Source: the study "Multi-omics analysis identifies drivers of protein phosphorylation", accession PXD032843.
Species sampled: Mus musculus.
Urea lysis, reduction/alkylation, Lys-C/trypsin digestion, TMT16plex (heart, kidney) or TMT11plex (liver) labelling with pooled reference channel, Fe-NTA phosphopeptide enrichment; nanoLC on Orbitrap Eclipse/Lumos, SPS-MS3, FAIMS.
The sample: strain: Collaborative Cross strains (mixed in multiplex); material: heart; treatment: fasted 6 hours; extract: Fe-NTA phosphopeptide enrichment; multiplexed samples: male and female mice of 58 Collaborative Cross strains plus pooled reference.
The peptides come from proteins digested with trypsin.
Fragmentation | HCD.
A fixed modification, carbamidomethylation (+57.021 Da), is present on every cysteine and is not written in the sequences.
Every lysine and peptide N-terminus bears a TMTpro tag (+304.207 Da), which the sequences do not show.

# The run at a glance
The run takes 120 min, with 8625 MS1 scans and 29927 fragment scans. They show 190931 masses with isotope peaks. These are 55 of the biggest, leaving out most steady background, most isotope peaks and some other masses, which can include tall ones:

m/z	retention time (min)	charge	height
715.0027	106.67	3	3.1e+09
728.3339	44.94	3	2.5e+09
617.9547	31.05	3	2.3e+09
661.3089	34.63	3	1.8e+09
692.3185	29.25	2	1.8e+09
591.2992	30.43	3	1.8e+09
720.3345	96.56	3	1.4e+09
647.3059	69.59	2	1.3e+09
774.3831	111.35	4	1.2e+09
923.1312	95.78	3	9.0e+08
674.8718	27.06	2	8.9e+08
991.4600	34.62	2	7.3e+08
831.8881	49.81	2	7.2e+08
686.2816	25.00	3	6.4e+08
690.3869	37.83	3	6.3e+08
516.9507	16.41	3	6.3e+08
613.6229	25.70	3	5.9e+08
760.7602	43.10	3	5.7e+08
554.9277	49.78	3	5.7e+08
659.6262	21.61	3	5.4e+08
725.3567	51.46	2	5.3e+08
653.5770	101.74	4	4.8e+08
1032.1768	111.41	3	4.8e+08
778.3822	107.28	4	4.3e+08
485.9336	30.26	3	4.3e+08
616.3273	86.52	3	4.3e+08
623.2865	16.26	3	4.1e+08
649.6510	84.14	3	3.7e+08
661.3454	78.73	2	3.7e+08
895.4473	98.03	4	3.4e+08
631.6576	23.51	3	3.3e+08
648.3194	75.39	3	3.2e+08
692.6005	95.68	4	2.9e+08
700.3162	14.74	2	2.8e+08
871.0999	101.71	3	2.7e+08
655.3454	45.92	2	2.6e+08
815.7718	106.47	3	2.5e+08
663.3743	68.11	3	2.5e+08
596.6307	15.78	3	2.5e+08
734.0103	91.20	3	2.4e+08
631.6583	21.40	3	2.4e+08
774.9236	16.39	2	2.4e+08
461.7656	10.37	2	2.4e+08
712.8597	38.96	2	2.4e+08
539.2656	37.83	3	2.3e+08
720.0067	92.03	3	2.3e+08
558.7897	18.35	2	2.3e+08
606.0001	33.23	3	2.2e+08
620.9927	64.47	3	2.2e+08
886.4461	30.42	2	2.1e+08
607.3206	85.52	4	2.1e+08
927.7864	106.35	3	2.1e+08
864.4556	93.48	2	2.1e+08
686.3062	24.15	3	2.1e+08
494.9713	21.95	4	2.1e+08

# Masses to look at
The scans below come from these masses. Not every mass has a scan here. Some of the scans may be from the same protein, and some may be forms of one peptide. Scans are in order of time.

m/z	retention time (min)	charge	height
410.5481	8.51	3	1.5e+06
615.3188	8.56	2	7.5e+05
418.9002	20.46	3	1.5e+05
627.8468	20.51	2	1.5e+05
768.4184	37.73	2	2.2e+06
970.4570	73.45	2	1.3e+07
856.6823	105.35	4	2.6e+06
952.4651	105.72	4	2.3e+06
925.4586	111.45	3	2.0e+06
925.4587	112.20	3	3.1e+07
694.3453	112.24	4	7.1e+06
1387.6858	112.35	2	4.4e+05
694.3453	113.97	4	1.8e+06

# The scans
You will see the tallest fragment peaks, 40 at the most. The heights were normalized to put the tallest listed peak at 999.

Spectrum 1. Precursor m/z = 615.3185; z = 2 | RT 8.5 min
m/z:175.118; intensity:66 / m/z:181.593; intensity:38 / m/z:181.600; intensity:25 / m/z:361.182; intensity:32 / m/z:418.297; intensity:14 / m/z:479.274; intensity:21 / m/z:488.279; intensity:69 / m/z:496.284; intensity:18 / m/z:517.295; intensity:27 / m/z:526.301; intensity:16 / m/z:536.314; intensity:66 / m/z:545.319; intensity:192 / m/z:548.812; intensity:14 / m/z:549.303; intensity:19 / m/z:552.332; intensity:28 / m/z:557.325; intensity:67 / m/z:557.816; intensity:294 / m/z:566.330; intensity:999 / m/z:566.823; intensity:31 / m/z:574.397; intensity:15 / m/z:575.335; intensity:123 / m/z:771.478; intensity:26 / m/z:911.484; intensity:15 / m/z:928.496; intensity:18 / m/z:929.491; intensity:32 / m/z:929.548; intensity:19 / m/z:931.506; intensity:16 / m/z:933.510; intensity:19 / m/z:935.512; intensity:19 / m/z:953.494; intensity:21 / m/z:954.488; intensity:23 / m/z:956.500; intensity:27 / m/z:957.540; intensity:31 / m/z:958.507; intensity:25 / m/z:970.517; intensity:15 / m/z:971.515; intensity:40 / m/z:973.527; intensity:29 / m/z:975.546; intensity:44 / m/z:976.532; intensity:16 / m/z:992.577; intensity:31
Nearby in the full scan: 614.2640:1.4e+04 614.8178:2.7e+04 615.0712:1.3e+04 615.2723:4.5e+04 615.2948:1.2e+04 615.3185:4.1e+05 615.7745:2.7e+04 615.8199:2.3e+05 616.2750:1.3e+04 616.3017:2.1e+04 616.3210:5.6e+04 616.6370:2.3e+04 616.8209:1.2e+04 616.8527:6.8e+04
Explained peaks: 175.118 [y_1], 361.182 [y_3], 418.297 [b_1], 479.274 [b_6-H3PO4++], 566.330 [precursor-H3PO4++], 574.397 [b_2], 771.478 [b_4-H3PO4], 957.540 [b_6-H3PO4]
Ranking:
- LRQS[+79.9663]GER (confidence 0.95)
Source protein: Caveolae-associated protein 4 (Cavin4, A2AMM0)

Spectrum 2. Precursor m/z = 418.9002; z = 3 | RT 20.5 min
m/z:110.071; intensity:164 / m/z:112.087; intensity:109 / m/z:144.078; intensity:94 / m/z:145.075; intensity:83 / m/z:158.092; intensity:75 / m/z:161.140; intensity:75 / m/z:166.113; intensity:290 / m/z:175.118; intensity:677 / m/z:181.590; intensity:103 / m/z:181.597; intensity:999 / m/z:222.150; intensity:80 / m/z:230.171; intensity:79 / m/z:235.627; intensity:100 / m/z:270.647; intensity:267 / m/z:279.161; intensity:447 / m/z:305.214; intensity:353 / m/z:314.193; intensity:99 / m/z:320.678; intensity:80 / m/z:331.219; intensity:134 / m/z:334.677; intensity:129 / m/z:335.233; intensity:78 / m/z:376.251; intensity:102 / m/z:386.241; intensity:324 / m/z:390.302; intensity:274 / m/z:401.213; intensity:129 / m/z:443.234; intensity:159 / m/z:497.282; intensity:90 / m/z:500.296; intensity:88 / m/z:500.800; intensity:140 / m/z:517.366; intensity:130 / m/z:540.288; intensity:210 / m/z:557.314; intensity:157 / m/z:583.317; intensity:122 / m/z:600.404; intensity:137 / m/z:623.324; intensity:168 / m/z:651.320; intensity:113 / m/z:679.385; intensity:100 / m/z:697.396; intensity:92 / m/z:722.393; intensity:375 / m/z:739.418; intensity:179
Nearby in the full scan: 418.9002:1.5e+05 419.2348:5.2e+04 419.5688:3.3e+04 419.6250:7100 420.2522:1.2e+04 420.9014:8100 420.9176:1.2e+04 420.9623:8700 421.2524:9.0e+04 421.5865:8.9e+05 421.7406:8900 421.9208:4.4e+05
Explained peaks: 112.087 [imm. R-NH3], 158.092 [y_1-NH3], 166.113 [y_2++], 175.118 [y_1], 270.647 [y_4-NH3++], 279.161 [y_4++], 305.214 [tag ion], 314.193 [y_2-NH3], 320.678 [y_5-H3PO4++], 331.219 [y_2], 386.241 [precursor-H3PO4+++], 390.302 [a_1], 443.234 [y_3-NH3], 517.366 [b_2], 540.288 [y_4-NH3], 557.314 [y_4], 600.404 [b_3-H3PO4], 739.418 [y_6-H3PO4]
Ranking:
- IVT[+79.9663]PERR (confidence 0.99)
Source protein: Caveolae-associated protein 4 (Cavin4, A2AMM0)

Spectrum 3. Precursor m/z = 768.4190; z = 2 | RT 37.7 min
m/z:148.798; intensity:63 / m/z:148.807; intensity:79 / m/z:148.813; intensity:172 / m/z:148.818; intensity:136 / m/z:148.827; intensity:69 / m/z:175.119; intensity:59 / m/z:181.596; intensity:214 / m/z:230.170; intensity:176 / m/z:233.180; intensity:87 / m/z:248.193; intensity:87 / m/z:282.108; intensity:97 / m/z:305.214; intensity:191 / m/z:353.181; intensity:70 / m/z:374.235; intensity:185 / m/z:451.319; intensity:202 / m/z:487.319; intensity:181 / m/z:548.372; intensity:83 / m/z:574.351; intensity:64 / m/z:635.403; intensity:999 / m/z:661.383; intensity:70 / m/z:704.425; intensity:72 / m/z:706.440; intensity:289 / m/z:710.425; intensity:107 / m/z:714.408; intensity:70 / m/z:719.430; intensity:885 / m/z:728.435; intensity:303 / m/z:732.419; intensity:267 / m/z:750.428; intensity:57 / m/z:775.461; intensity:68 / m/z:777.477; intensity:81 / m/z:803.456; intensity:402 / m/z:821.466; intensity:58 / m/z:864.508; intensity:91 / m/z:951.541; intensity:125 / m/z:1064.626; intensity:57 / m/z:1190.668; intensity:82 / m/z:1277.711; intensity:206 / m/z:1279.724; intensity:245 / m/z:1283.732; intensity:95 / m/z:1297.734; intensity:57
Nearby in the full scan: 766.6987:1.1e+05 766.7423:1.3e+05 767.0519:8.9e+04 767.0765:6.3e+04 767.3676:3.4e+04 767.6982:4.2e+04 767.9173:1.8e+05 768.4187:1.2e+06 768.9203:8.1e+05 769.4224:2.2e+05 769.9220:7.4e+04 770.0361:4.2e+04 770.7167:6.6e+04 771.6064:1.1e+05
Explained peaks: 305.214 [tag ion], 451.319 [y_1], 487.319 [b_2-H3PO4], 574.351 [b_3-H3PO4], 635.403 [y_3], 661.383 [b_4-H3PO4], 706.440 [y_4], 719.430 [precursor-H3PO4++], 732.419 [b_5-H3PO4], 777.477 [y_5], 803.456 [b_6-H3PO4], 864.508 [y_6], 951.541 [y_7], 1064.626 [y_8]
Ranking:
- S[+79.9663]ISSAAPSK (confidence 0.99)
Source protein: Caveolae-associated protein 4 (Cavin4, A2AMM0)

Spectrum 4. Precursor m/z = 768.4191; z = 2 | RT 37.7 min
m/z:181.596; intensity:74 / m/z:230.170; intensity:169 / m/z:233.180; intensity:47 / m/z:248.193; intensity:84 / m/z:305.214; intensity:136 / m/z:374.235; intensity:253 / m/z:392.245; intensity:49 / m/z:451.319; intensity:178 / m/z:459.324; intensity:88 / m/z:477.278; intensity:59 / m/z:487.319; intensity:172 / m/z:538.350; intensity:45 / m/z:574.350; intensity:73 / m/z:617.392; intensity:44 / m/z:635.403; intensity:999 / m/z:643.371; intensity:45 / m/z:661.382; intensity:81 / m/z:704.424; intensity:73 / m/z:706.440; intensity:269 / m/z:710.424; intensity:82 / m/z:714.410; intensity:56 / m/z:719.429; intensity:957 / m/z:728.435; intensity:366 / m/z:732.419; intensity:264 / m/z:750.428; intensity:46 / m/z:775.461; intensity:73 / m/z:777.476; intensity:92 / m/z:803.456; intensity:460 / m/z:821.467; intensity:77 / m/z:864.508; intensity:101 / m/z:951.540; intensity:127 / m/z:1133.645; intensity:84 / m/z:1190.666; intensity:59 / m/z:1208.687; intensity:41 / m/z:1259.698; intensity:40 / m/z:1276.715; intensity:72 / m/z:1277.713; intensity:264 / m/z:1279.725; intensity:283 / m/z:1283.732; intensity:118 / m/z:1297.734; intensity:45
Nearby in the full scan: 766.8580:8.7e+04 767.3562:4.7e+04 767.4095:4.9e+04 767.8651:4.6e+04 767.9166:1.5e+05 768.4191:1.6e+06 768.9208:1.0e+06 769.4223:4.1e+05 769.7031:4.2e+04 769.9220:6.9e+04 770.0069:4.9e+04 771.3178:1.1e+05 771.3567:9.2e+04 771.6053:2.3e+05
The same precursor as scan 3 and at about the same time. The peaks in common include that scan's y_1, y_3, y_4, y_5, y_6 and y_7.
Explained peaks: 305.214 [tag ion], 451.319 [y_1], 487.319 [b_2-H3PO4], 538.350 [y_2], 574.350 [b_3-H3PO4], 617.392 [y_3-H2O], 635.403 [y_3], 661.382 [b_4-H3PO4], 706.440 [y_4], 719.429 [precursor-H3PO4++], 732.419 [b_5-H3PO4], 777.476 [y_5], 803.456 [b_6-H3PO4], 864.508 [y_6], 951.540 [y_7]
Ranking:
- S[+79.9663]ISSAAPSK (confidence 0.95)
Source protein: Caveolae-associated protein 4 (Cavin4, A2AMM0)

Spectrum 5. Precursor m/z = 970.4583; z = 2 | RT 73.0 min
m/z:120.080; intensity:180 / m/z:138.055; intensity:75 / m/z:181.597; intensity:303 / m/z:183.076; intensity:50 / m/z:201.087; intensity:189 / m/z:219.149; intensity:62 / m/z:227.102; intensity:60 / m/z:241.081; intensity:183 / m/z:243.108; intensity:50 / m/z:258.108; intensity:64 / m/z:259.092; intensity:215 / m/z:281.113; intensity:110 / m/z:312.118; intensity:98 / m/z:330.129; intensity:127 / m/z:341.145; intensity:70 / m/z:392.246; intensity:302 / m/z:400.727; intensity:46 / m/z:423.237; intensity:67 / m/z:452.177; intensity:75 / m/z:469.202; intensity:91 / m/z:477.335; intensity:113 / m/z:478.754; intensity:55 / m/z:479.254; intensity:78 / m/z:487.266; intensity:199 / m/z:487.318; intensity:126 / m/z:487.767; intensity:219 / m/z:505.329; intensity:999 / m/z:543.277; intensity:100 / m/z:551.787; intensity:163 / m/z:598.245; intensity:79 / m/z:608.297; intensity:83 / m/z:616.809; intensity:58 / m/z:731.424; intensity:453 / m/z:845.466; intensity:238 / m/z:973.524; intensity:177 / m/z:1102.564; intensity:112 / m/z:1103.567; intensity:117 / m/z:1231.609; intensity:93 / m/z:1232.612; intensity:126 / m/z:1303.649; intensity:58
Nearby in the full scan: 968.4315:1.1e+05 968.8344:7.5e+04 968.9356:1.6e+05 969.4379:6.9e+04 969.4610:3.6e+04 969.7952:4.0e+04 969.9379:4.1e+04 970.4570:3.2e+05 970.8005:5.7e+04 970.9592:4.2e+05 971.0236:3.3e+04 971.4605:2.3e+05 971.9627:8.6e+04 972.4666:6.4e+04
Explained peaks: 120.080 [imm. F], 183.076 [internal EA-H2O], 201.087 [internal EA], 227.102 [internal PE], 241.081 [internal EE-H2O], 243.108 [internal NQ], 258.108 [internal QE], 259.092 [internal EE], 281.113 [y_2], 312.118 [internal EEA-H2O], 330.129 [internal EEA], 341.145 [internal PEN], 392.246 [b_1], 469.202 [internal PENQ], 477.335 [a_2], 487.318 [b_2-H2O], 505.329 [b_2], 598.245 [internal PENQE], 731.424 [b_4], 845.466 [b_5], 973.524 [b_6], 1102.564 [b_7], 1103.567 [b_7 isotope], 1231.609 [b_8], 1232.612 [b_8 isotope]
Ranking:
- SLPENQEEAEEVFD (confidence 0.99)
Source protein: Caveolae-associated protein 4 (Cavin4, A2AMM0)

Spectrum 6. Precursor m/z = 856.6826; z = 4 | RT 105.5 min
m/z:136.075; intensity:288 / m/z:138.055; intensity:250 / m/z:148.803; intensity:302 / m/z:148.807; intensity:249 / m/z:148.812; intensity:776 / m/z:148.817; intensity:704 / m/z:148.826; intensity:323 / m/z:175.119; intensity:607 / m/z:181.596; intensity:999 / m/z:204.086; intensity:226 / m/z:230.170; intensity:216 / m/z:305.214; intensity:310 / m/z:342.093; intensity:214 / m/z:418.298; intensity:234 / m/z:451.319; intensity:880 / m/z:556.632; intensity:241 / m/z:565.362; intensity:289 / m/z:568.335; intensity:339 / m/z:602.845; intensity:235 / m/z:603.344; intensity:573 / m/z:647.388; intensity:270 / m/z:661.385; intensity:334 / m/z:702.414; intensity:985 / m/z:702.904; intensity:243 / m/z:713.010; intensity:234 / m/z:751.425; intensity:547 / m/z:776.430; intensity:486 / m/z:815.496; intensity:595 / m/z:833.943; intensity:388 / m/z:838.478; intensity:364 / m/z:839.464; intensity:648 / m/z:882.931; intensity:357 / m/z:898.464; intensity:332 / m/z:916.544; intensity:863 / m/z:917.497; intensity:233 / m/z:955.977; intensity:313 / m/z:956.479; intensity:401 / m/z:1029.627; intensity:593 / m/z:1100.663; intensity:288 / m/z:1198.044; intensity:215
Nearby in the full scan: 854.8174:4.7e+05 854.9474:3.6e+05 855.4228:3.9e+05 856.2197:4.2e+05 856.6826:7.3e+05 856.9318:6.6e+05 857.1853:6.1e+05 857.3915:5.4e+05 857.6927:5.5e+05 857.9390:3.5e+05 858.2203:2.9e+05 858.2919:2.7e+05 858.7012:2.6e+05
Explained peaks: 175.119 [y_1], 305.214 [tag ion], 418.298 [b_1], 568.335 [b_7-H3PO4++], 603.344 [y_5], 661.385 [b_9-H3PO4++], 702.414 [y_6], 776.430 [b_11-H3PO4++], 815.496 [y_7], 833.943 [b_12-H3PO4++], 882.931 [b_12++], 898.464 [b_13-H3PO4++], 916.544 [y_8], 955.977 [b_14-H3PO4++], 956.479 [b_14-H3PO4++ isotope], 1029.627 [y_9], 1100.663 [y_10]
Ranking:
- IHQNRLS[+79.9663]SVTEDEDQDAALTIVTVLDR at M+1 (confidence 0.90)
- IHQNRLSS[+79.9663]VTEDEDQDAALTIVTVLDR at M+1 (confidence 0.10)
Source protein: Caveolae-associated protein 4 (Cavin4, A2AMM0)

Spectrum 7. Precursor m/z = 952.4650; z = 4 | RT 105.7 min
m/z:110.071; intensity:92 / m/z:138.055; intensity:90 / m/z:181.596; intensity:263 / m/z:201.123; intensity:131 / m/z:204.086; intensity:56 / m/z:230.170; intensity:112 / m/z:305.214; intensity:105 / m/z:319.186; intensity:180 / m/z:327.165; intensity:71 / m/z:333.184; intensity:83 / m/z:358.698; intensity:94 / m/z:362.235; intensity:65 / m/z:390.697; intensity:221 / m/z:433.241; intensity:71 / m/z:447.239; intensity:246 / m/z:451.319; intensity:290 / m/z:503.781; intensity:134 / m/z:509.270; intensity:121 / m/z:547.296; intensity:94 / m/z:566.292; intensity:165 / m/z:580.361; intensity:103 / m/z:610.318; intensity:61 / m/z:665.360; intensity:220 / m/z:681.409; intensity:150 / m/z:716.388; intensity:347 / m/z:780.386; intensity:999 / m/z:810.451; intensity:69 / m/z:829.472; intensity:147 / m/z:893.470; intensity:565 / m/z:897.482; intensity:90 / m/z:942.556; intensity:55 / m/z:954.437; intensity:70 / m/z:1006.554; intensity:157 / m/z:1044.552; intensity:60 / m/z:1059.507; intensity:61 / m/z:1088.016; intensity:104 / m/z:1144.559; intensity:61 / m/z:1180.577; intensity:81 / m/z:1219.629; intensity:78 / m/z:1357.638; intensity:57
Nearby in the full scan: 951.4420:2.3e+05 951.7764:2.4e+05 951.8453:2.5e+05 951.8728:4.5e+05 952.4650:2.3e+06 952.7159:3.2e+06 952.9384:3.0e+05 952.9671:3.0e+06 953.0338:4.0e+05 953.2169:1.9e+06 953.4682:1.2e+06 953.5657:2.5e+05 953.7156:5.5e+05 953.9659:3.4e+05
Explained peaks: 110.071 [imm. H], 201.123 [internal IS], 305.214 [tag ion], 362.235 [b_1], 451.319 [y_1], 509.270 [b_2], 566.292 [b_3], 580.361 [y_2], 665.360 [b_4], 681.409 [y_3], 716.388 [b_5-CH4SO], 780.386 [b_5], 810.451 [y_4], 829.472 [b_6-CH4SO], 893.470 [b_6], 897.482 [y_5], 942.556 [b_7-CH4SO], 954.437 [y_13-H3PO4++], 1006.554 [b_7], 1044.552 [y_6], 1059.507 [y_15-H3PO4++], 1088.016 [y_16-H3PO4++], 1144.559 [y_17-H3PO4++], 1219.629 [b_10-H2O], 1357.638 [y_21++]
Ranking:
- GM[+15.9949]GVDIISGSLALGPIHEFHS[+79.9663]DEFSETEK (confidence 0.95)
Source protein: Caveolae-associated protein 4 (Cavin4, A2AMM0)

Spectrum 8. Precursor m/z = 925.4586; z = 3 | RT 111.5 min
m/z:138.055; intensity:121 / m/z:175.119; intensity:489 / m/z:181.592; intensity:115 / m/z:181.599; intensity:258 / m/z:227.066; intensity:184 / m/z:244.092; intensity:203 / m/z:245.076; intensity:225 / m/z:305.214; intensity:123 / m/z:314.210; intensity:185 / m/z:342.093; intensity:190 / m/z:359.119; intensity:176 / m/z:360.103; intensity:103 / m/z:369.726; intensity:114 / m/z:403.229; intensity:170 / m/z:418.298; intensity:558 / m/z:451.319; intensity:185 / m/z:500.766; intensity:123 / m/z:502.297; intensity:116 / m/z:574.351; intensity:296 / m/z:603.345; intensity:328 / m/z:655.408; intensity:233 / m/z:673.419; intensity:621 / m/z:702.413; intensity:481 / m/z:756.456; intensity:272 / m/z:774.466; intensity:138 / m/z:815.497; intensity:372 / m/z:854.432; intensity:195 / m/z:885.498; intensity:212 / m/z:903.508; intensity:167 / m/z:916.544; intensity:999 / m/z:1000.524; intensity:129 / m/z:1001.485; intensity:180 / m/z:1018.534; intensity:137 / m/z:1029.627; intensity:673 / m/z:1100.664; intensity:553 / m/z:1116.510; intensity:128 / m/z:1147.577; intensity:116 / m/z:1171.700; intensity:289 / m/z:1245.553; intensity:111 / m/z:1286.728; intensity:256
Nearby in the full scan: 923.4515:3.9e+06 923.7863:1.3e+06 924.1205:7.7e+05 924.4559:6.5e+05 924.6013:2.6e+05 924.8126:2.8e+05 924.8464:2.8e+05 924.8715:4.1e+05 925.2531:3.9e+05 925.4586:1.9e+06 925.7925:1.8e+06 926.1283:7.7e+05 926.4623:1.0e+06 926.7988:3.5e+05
Explained peaks: 175.119 [y_1], 227.066 [internal ED-H2O], 244.092 [internal DQ], 245.076 [internal ED], 305.214 [tag ion], 342.093 [internal DED-H2O], 359.119 [internal DQD], 360.103 [internal DED], 403.229 [y_3], 418.298 [b_1], 502.297 [y_4], 574.351 [b_3-H3PO4], 603.345 [y_5], 673.419 [b_4-H3PO4], 702.413 [y_6], 774.466 [b_5-H3PO4], 815.497 [y_7], 854.432 [b_5-H2O], 903.508 [b_6-H3PO4], 916.544 [y_8], 1001.485 [b_6], 1018.534 [b_7-H3PO4], 1029.627 [y_9], 1100.664 [y_10], 1116.510 [b_7], 1147.577 [b_8-H3PO4], 1171.700 [y_11], 1245.553 [b_8], 1286.728 [y_12]
Ranking:
- LSS[+79.9663]VTEDEDQDAALTIVTVLDR (confidence 0.75)
- LS[+79.9663]SVTEDEDQDAALTIVTVLDR (confidence 0.25)
Source protein: Caveolae-associated protein 4 (Cavin4, A2AMM0)

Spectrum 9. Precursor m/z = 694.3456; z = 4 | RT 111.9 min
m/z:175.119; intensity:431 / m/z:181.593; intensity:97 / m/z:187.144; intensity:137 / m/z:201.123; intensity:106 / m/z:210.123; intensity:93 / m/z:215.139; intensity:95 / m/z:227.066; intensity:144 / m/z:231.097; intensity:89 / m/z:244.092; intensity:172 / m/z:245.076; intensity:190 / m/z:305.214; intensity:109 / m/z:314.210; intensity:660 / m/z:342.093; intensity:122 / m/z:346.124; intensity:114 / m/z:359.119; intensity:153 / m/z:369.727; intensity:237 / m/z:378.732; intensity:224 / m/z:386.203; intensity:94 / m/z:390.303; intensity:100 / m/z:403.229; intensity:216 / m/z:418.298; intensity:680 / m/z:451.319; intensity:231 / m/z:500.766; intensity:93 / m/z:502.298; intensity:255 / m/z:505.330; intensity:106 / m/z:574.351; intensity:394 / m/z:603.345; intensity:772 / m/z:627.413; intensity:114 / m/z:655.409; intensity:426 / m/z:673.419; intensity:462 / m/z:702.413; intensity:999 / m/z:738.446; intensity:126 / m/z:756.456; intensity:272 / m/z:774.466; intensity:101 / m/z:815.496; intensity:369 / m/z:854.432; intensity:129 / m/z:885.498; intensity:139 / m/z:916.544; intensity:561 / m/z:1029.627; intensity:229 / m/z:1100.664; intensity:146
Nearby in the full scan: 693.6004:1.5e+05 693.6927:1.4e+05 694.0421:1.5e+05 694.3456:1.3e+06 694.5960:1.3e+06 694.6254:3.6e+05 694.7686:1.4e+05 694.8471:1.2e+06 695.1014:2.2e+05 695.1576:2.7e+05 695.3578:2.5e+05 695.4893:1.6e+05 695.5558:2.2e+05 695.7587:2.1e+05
Explained peaks: 175.119 [y_1], 187.144 [internal LT-CO], 201.123 [internal VT], 215.139 [internal LT], 227.066 [internal ED-H2O], 231.097 [internal TE], 244.092 [internal DQ], 245.076 [internal ED], 305.214 [tag ion], 346.124 [internal TED], 359.119 [internal DQD], 386.203 [y_3-NH3], 390.303 [a_1], 403.229 [y_3], 418.298 [b_1], 502.298 [y_4], 505.330 [b_2], 574.351 [b_3-H3PO4], 603.345 [y_5], 673.419 [b_4-H3PO4], 702.413 [y_6], 774.466 [b_5-H3PO4], 815.496 [y_7], 854.432 [b_5-H2O], 916.544 [y_8], 1029.627 [y_9], 1100.664 [y_10]
Ranking:
- LSS[+79.9663]VTEDEDQDAALTIVTVLDR (confidence 0.90)
Source protein: Caveolae-associated protein 4 (Cavin4, A2AMM0)

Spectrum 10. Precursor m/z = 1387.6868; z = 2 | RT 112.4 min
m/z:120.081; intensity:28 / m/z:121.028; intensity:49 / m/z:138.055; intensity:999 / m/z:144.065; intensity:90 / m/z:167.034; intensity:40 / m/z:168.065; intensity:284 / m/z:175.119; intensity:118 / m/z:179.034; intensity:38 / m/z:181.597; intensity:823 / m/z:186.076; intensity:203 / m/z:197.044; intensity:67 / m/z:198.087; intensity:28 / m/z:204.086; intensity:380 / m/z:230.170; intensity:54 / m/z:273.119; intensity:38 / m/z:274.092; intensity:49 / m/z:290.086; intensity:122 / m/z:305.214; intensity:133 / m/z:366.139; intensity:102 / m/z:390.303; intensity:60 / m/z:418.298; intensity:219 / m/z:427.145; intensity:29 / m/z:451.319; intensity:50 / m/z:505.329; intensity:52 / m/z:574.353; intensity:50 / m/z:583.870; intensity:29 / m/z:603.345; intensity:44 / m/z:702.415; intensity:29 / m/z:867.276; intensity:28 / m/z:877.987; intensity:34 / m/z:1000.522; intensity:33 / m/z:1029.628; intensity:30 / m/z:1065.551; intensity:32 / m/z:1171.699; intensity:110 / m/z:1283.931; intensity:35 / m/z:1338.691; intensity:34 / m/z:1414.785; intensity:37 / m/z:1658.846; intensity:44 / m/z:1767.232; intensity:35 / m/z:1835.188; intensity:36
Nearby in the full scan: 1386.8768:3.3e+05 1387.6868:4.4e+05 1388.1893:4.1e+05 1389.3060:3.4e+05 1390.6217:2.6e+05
Same neutral mass as scan 9, at another charge and at about the same time. Shared peaks include that scan's b_1, b_2, y_1, y_5, y_6 and y_9.
Explained peaks: 175.119 [y_1], 273.119 [y_2-NH3], 305.214 [tag ion], 390.303 [a_1], 418.298 [b_1], 505.329 [b_2], 574.353 [b_3-H3PO4], 603.345 [y_5], 702.415 [y_6], 1029.628 [y_9], 1171.699 [y_11], 1338.691 [precursor-H3PO4++], 1414.785 [y_13], 1658.846 [y_15]
Ranking:
- LSS[+79.9663]VTEDEDQDAALTIVTVLDR (confidence 0.75)
- LSSVT[+79.9663]EDEDQDAALTIVTVLDR (confidence 0.15)
Source protein: Caveolae-associated protein 4 (Cavin4, A2AMM0)

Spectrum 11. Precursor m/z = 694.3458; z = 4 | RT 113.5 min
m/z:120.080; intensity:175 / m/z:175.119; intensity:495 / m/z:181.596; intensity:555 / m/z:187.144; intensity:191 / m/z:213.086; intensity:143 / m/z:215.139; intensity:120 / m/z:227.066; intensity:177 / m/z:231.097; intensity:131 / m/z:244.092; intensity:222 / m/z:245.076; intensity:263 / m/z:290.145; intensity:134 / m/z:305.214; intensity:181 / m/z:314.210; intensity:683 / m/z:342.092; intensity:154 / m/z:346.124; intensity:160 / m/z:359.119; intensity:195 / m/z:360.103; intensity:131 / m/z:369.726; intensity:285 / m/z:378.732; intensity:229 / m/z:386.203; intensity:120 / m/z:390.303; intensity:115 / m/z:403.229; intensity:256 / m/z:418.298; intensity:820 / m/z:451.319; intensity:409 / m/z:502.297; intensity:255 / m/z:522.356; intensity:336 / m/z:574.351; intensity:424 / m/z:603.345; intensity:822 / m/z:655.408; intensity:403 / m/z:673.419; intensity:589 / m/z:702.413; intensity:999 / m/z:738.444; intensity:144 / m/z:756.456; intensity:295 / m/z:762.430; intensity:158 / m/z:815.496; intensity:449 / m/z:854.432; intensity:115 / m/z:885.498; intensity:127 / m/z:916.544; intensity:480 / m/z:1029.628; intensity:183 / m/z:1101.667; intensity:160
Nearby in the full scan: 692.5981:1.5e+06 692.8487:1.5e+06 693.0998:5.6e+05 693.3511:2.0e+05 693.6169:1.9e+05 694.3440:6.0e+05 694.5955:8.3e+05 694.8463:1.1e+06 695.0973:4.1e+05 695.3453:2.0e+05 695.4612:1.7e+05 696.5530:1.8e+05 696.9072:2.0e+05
Explained peaks: 175.119 [y_1], 187.144 [internal LT-CO], 213.086 [internal TE-H2O], 215.139 [internal LT], 227.066 [internal ED-H2O], 231.097 [internal TE], 244.092 [internal DQ], 245.076 [internal ED], 290.145 [y_2], 305.214 [tag ion], 342.092 [internal DED-H2O], 346.124 [internal TED], 359.119 [internal DQD], 360.103 [internal DED], 386.203 [y_3-NH3], 390.303 [a_1], 403.229 [y_3], 418.298 [b_1], 502.297 [y_4], 574.351 [b_3-H3PO4], 603.345 [y_5], 673.419 [b_4-H3PO4], 702.413 [y_6], 815.496 [y_7], 854.432 [b_5-H2O], 916.544 [y_8], 1029.628 [y_9]
Ranking:
- LSS[+79.9663]VTEDEDQDAALTIVTVLDR (confidence 0.50)
- LS[+79.9663]SVTEDEDQDAALTIVTVLDR (confidence 0.45)
Source protein: Caveolae-associated protein 4 (Cavin4, A2AMM0)

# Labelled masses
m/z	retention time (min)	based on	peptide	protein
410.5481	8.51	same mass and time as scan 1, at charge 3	LRQS[+79.9663]GER	Cavin4
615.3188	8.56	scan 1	LRQS[+79.9663]GER	Cavin4
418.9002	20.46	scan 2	IVT[+79.9663]PERR	Cavin4
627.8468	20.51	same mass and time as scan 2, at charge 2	IVT[+79.9663]PERR	Cavin4
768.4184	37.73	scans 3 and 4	S[+79.9663]ISSAAPSK	Cavin4
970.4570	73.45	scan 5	SLPENQEEAEEVFD	Cavin4
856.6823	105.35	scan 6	IHQNRLS[+79.9663]SVTEDEDQDAALTIVTVLDR at M+1 (site uncertain)	Cavin4
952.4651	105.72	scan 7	GM[+15.9949]GVDIISGSLALGPIHEFHS[+79.9663]DEFSETEK	Cavin4
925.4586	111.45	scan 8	LSS[+79.9663]VTEDEDQDAALTIVTVLDR (site uncertain)	Cavin4
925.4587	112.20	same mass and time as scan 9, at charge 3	LSS[+79.9663]VTEDEDQDAALTIVTVLDR	Cavin4
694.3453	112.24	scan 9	LSS[+79.9663]VTEDEDQDAALTIVTVLDR	Cavin4
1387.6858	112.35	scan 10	LSS[+79.9663]VTEDEDQDAALTIVTVLDR (site uncertain)	Cavin4
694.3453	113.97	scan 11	LSS[+79.9663]VTEDEDQDAALTIVTVLDR (site uncertain)	Cavin4

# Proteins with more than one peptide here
- Scans 1, 2, 3, 4, 5, 6, 7, 8, 9, 10 and 11: 7 peptides of Caveolae-associated protein 4 (Cavin4, A2AMM0). These scans cover residues 13-39, 152-165, 224-230, 233-239, 257-265 and 289-317 of its 362 residues.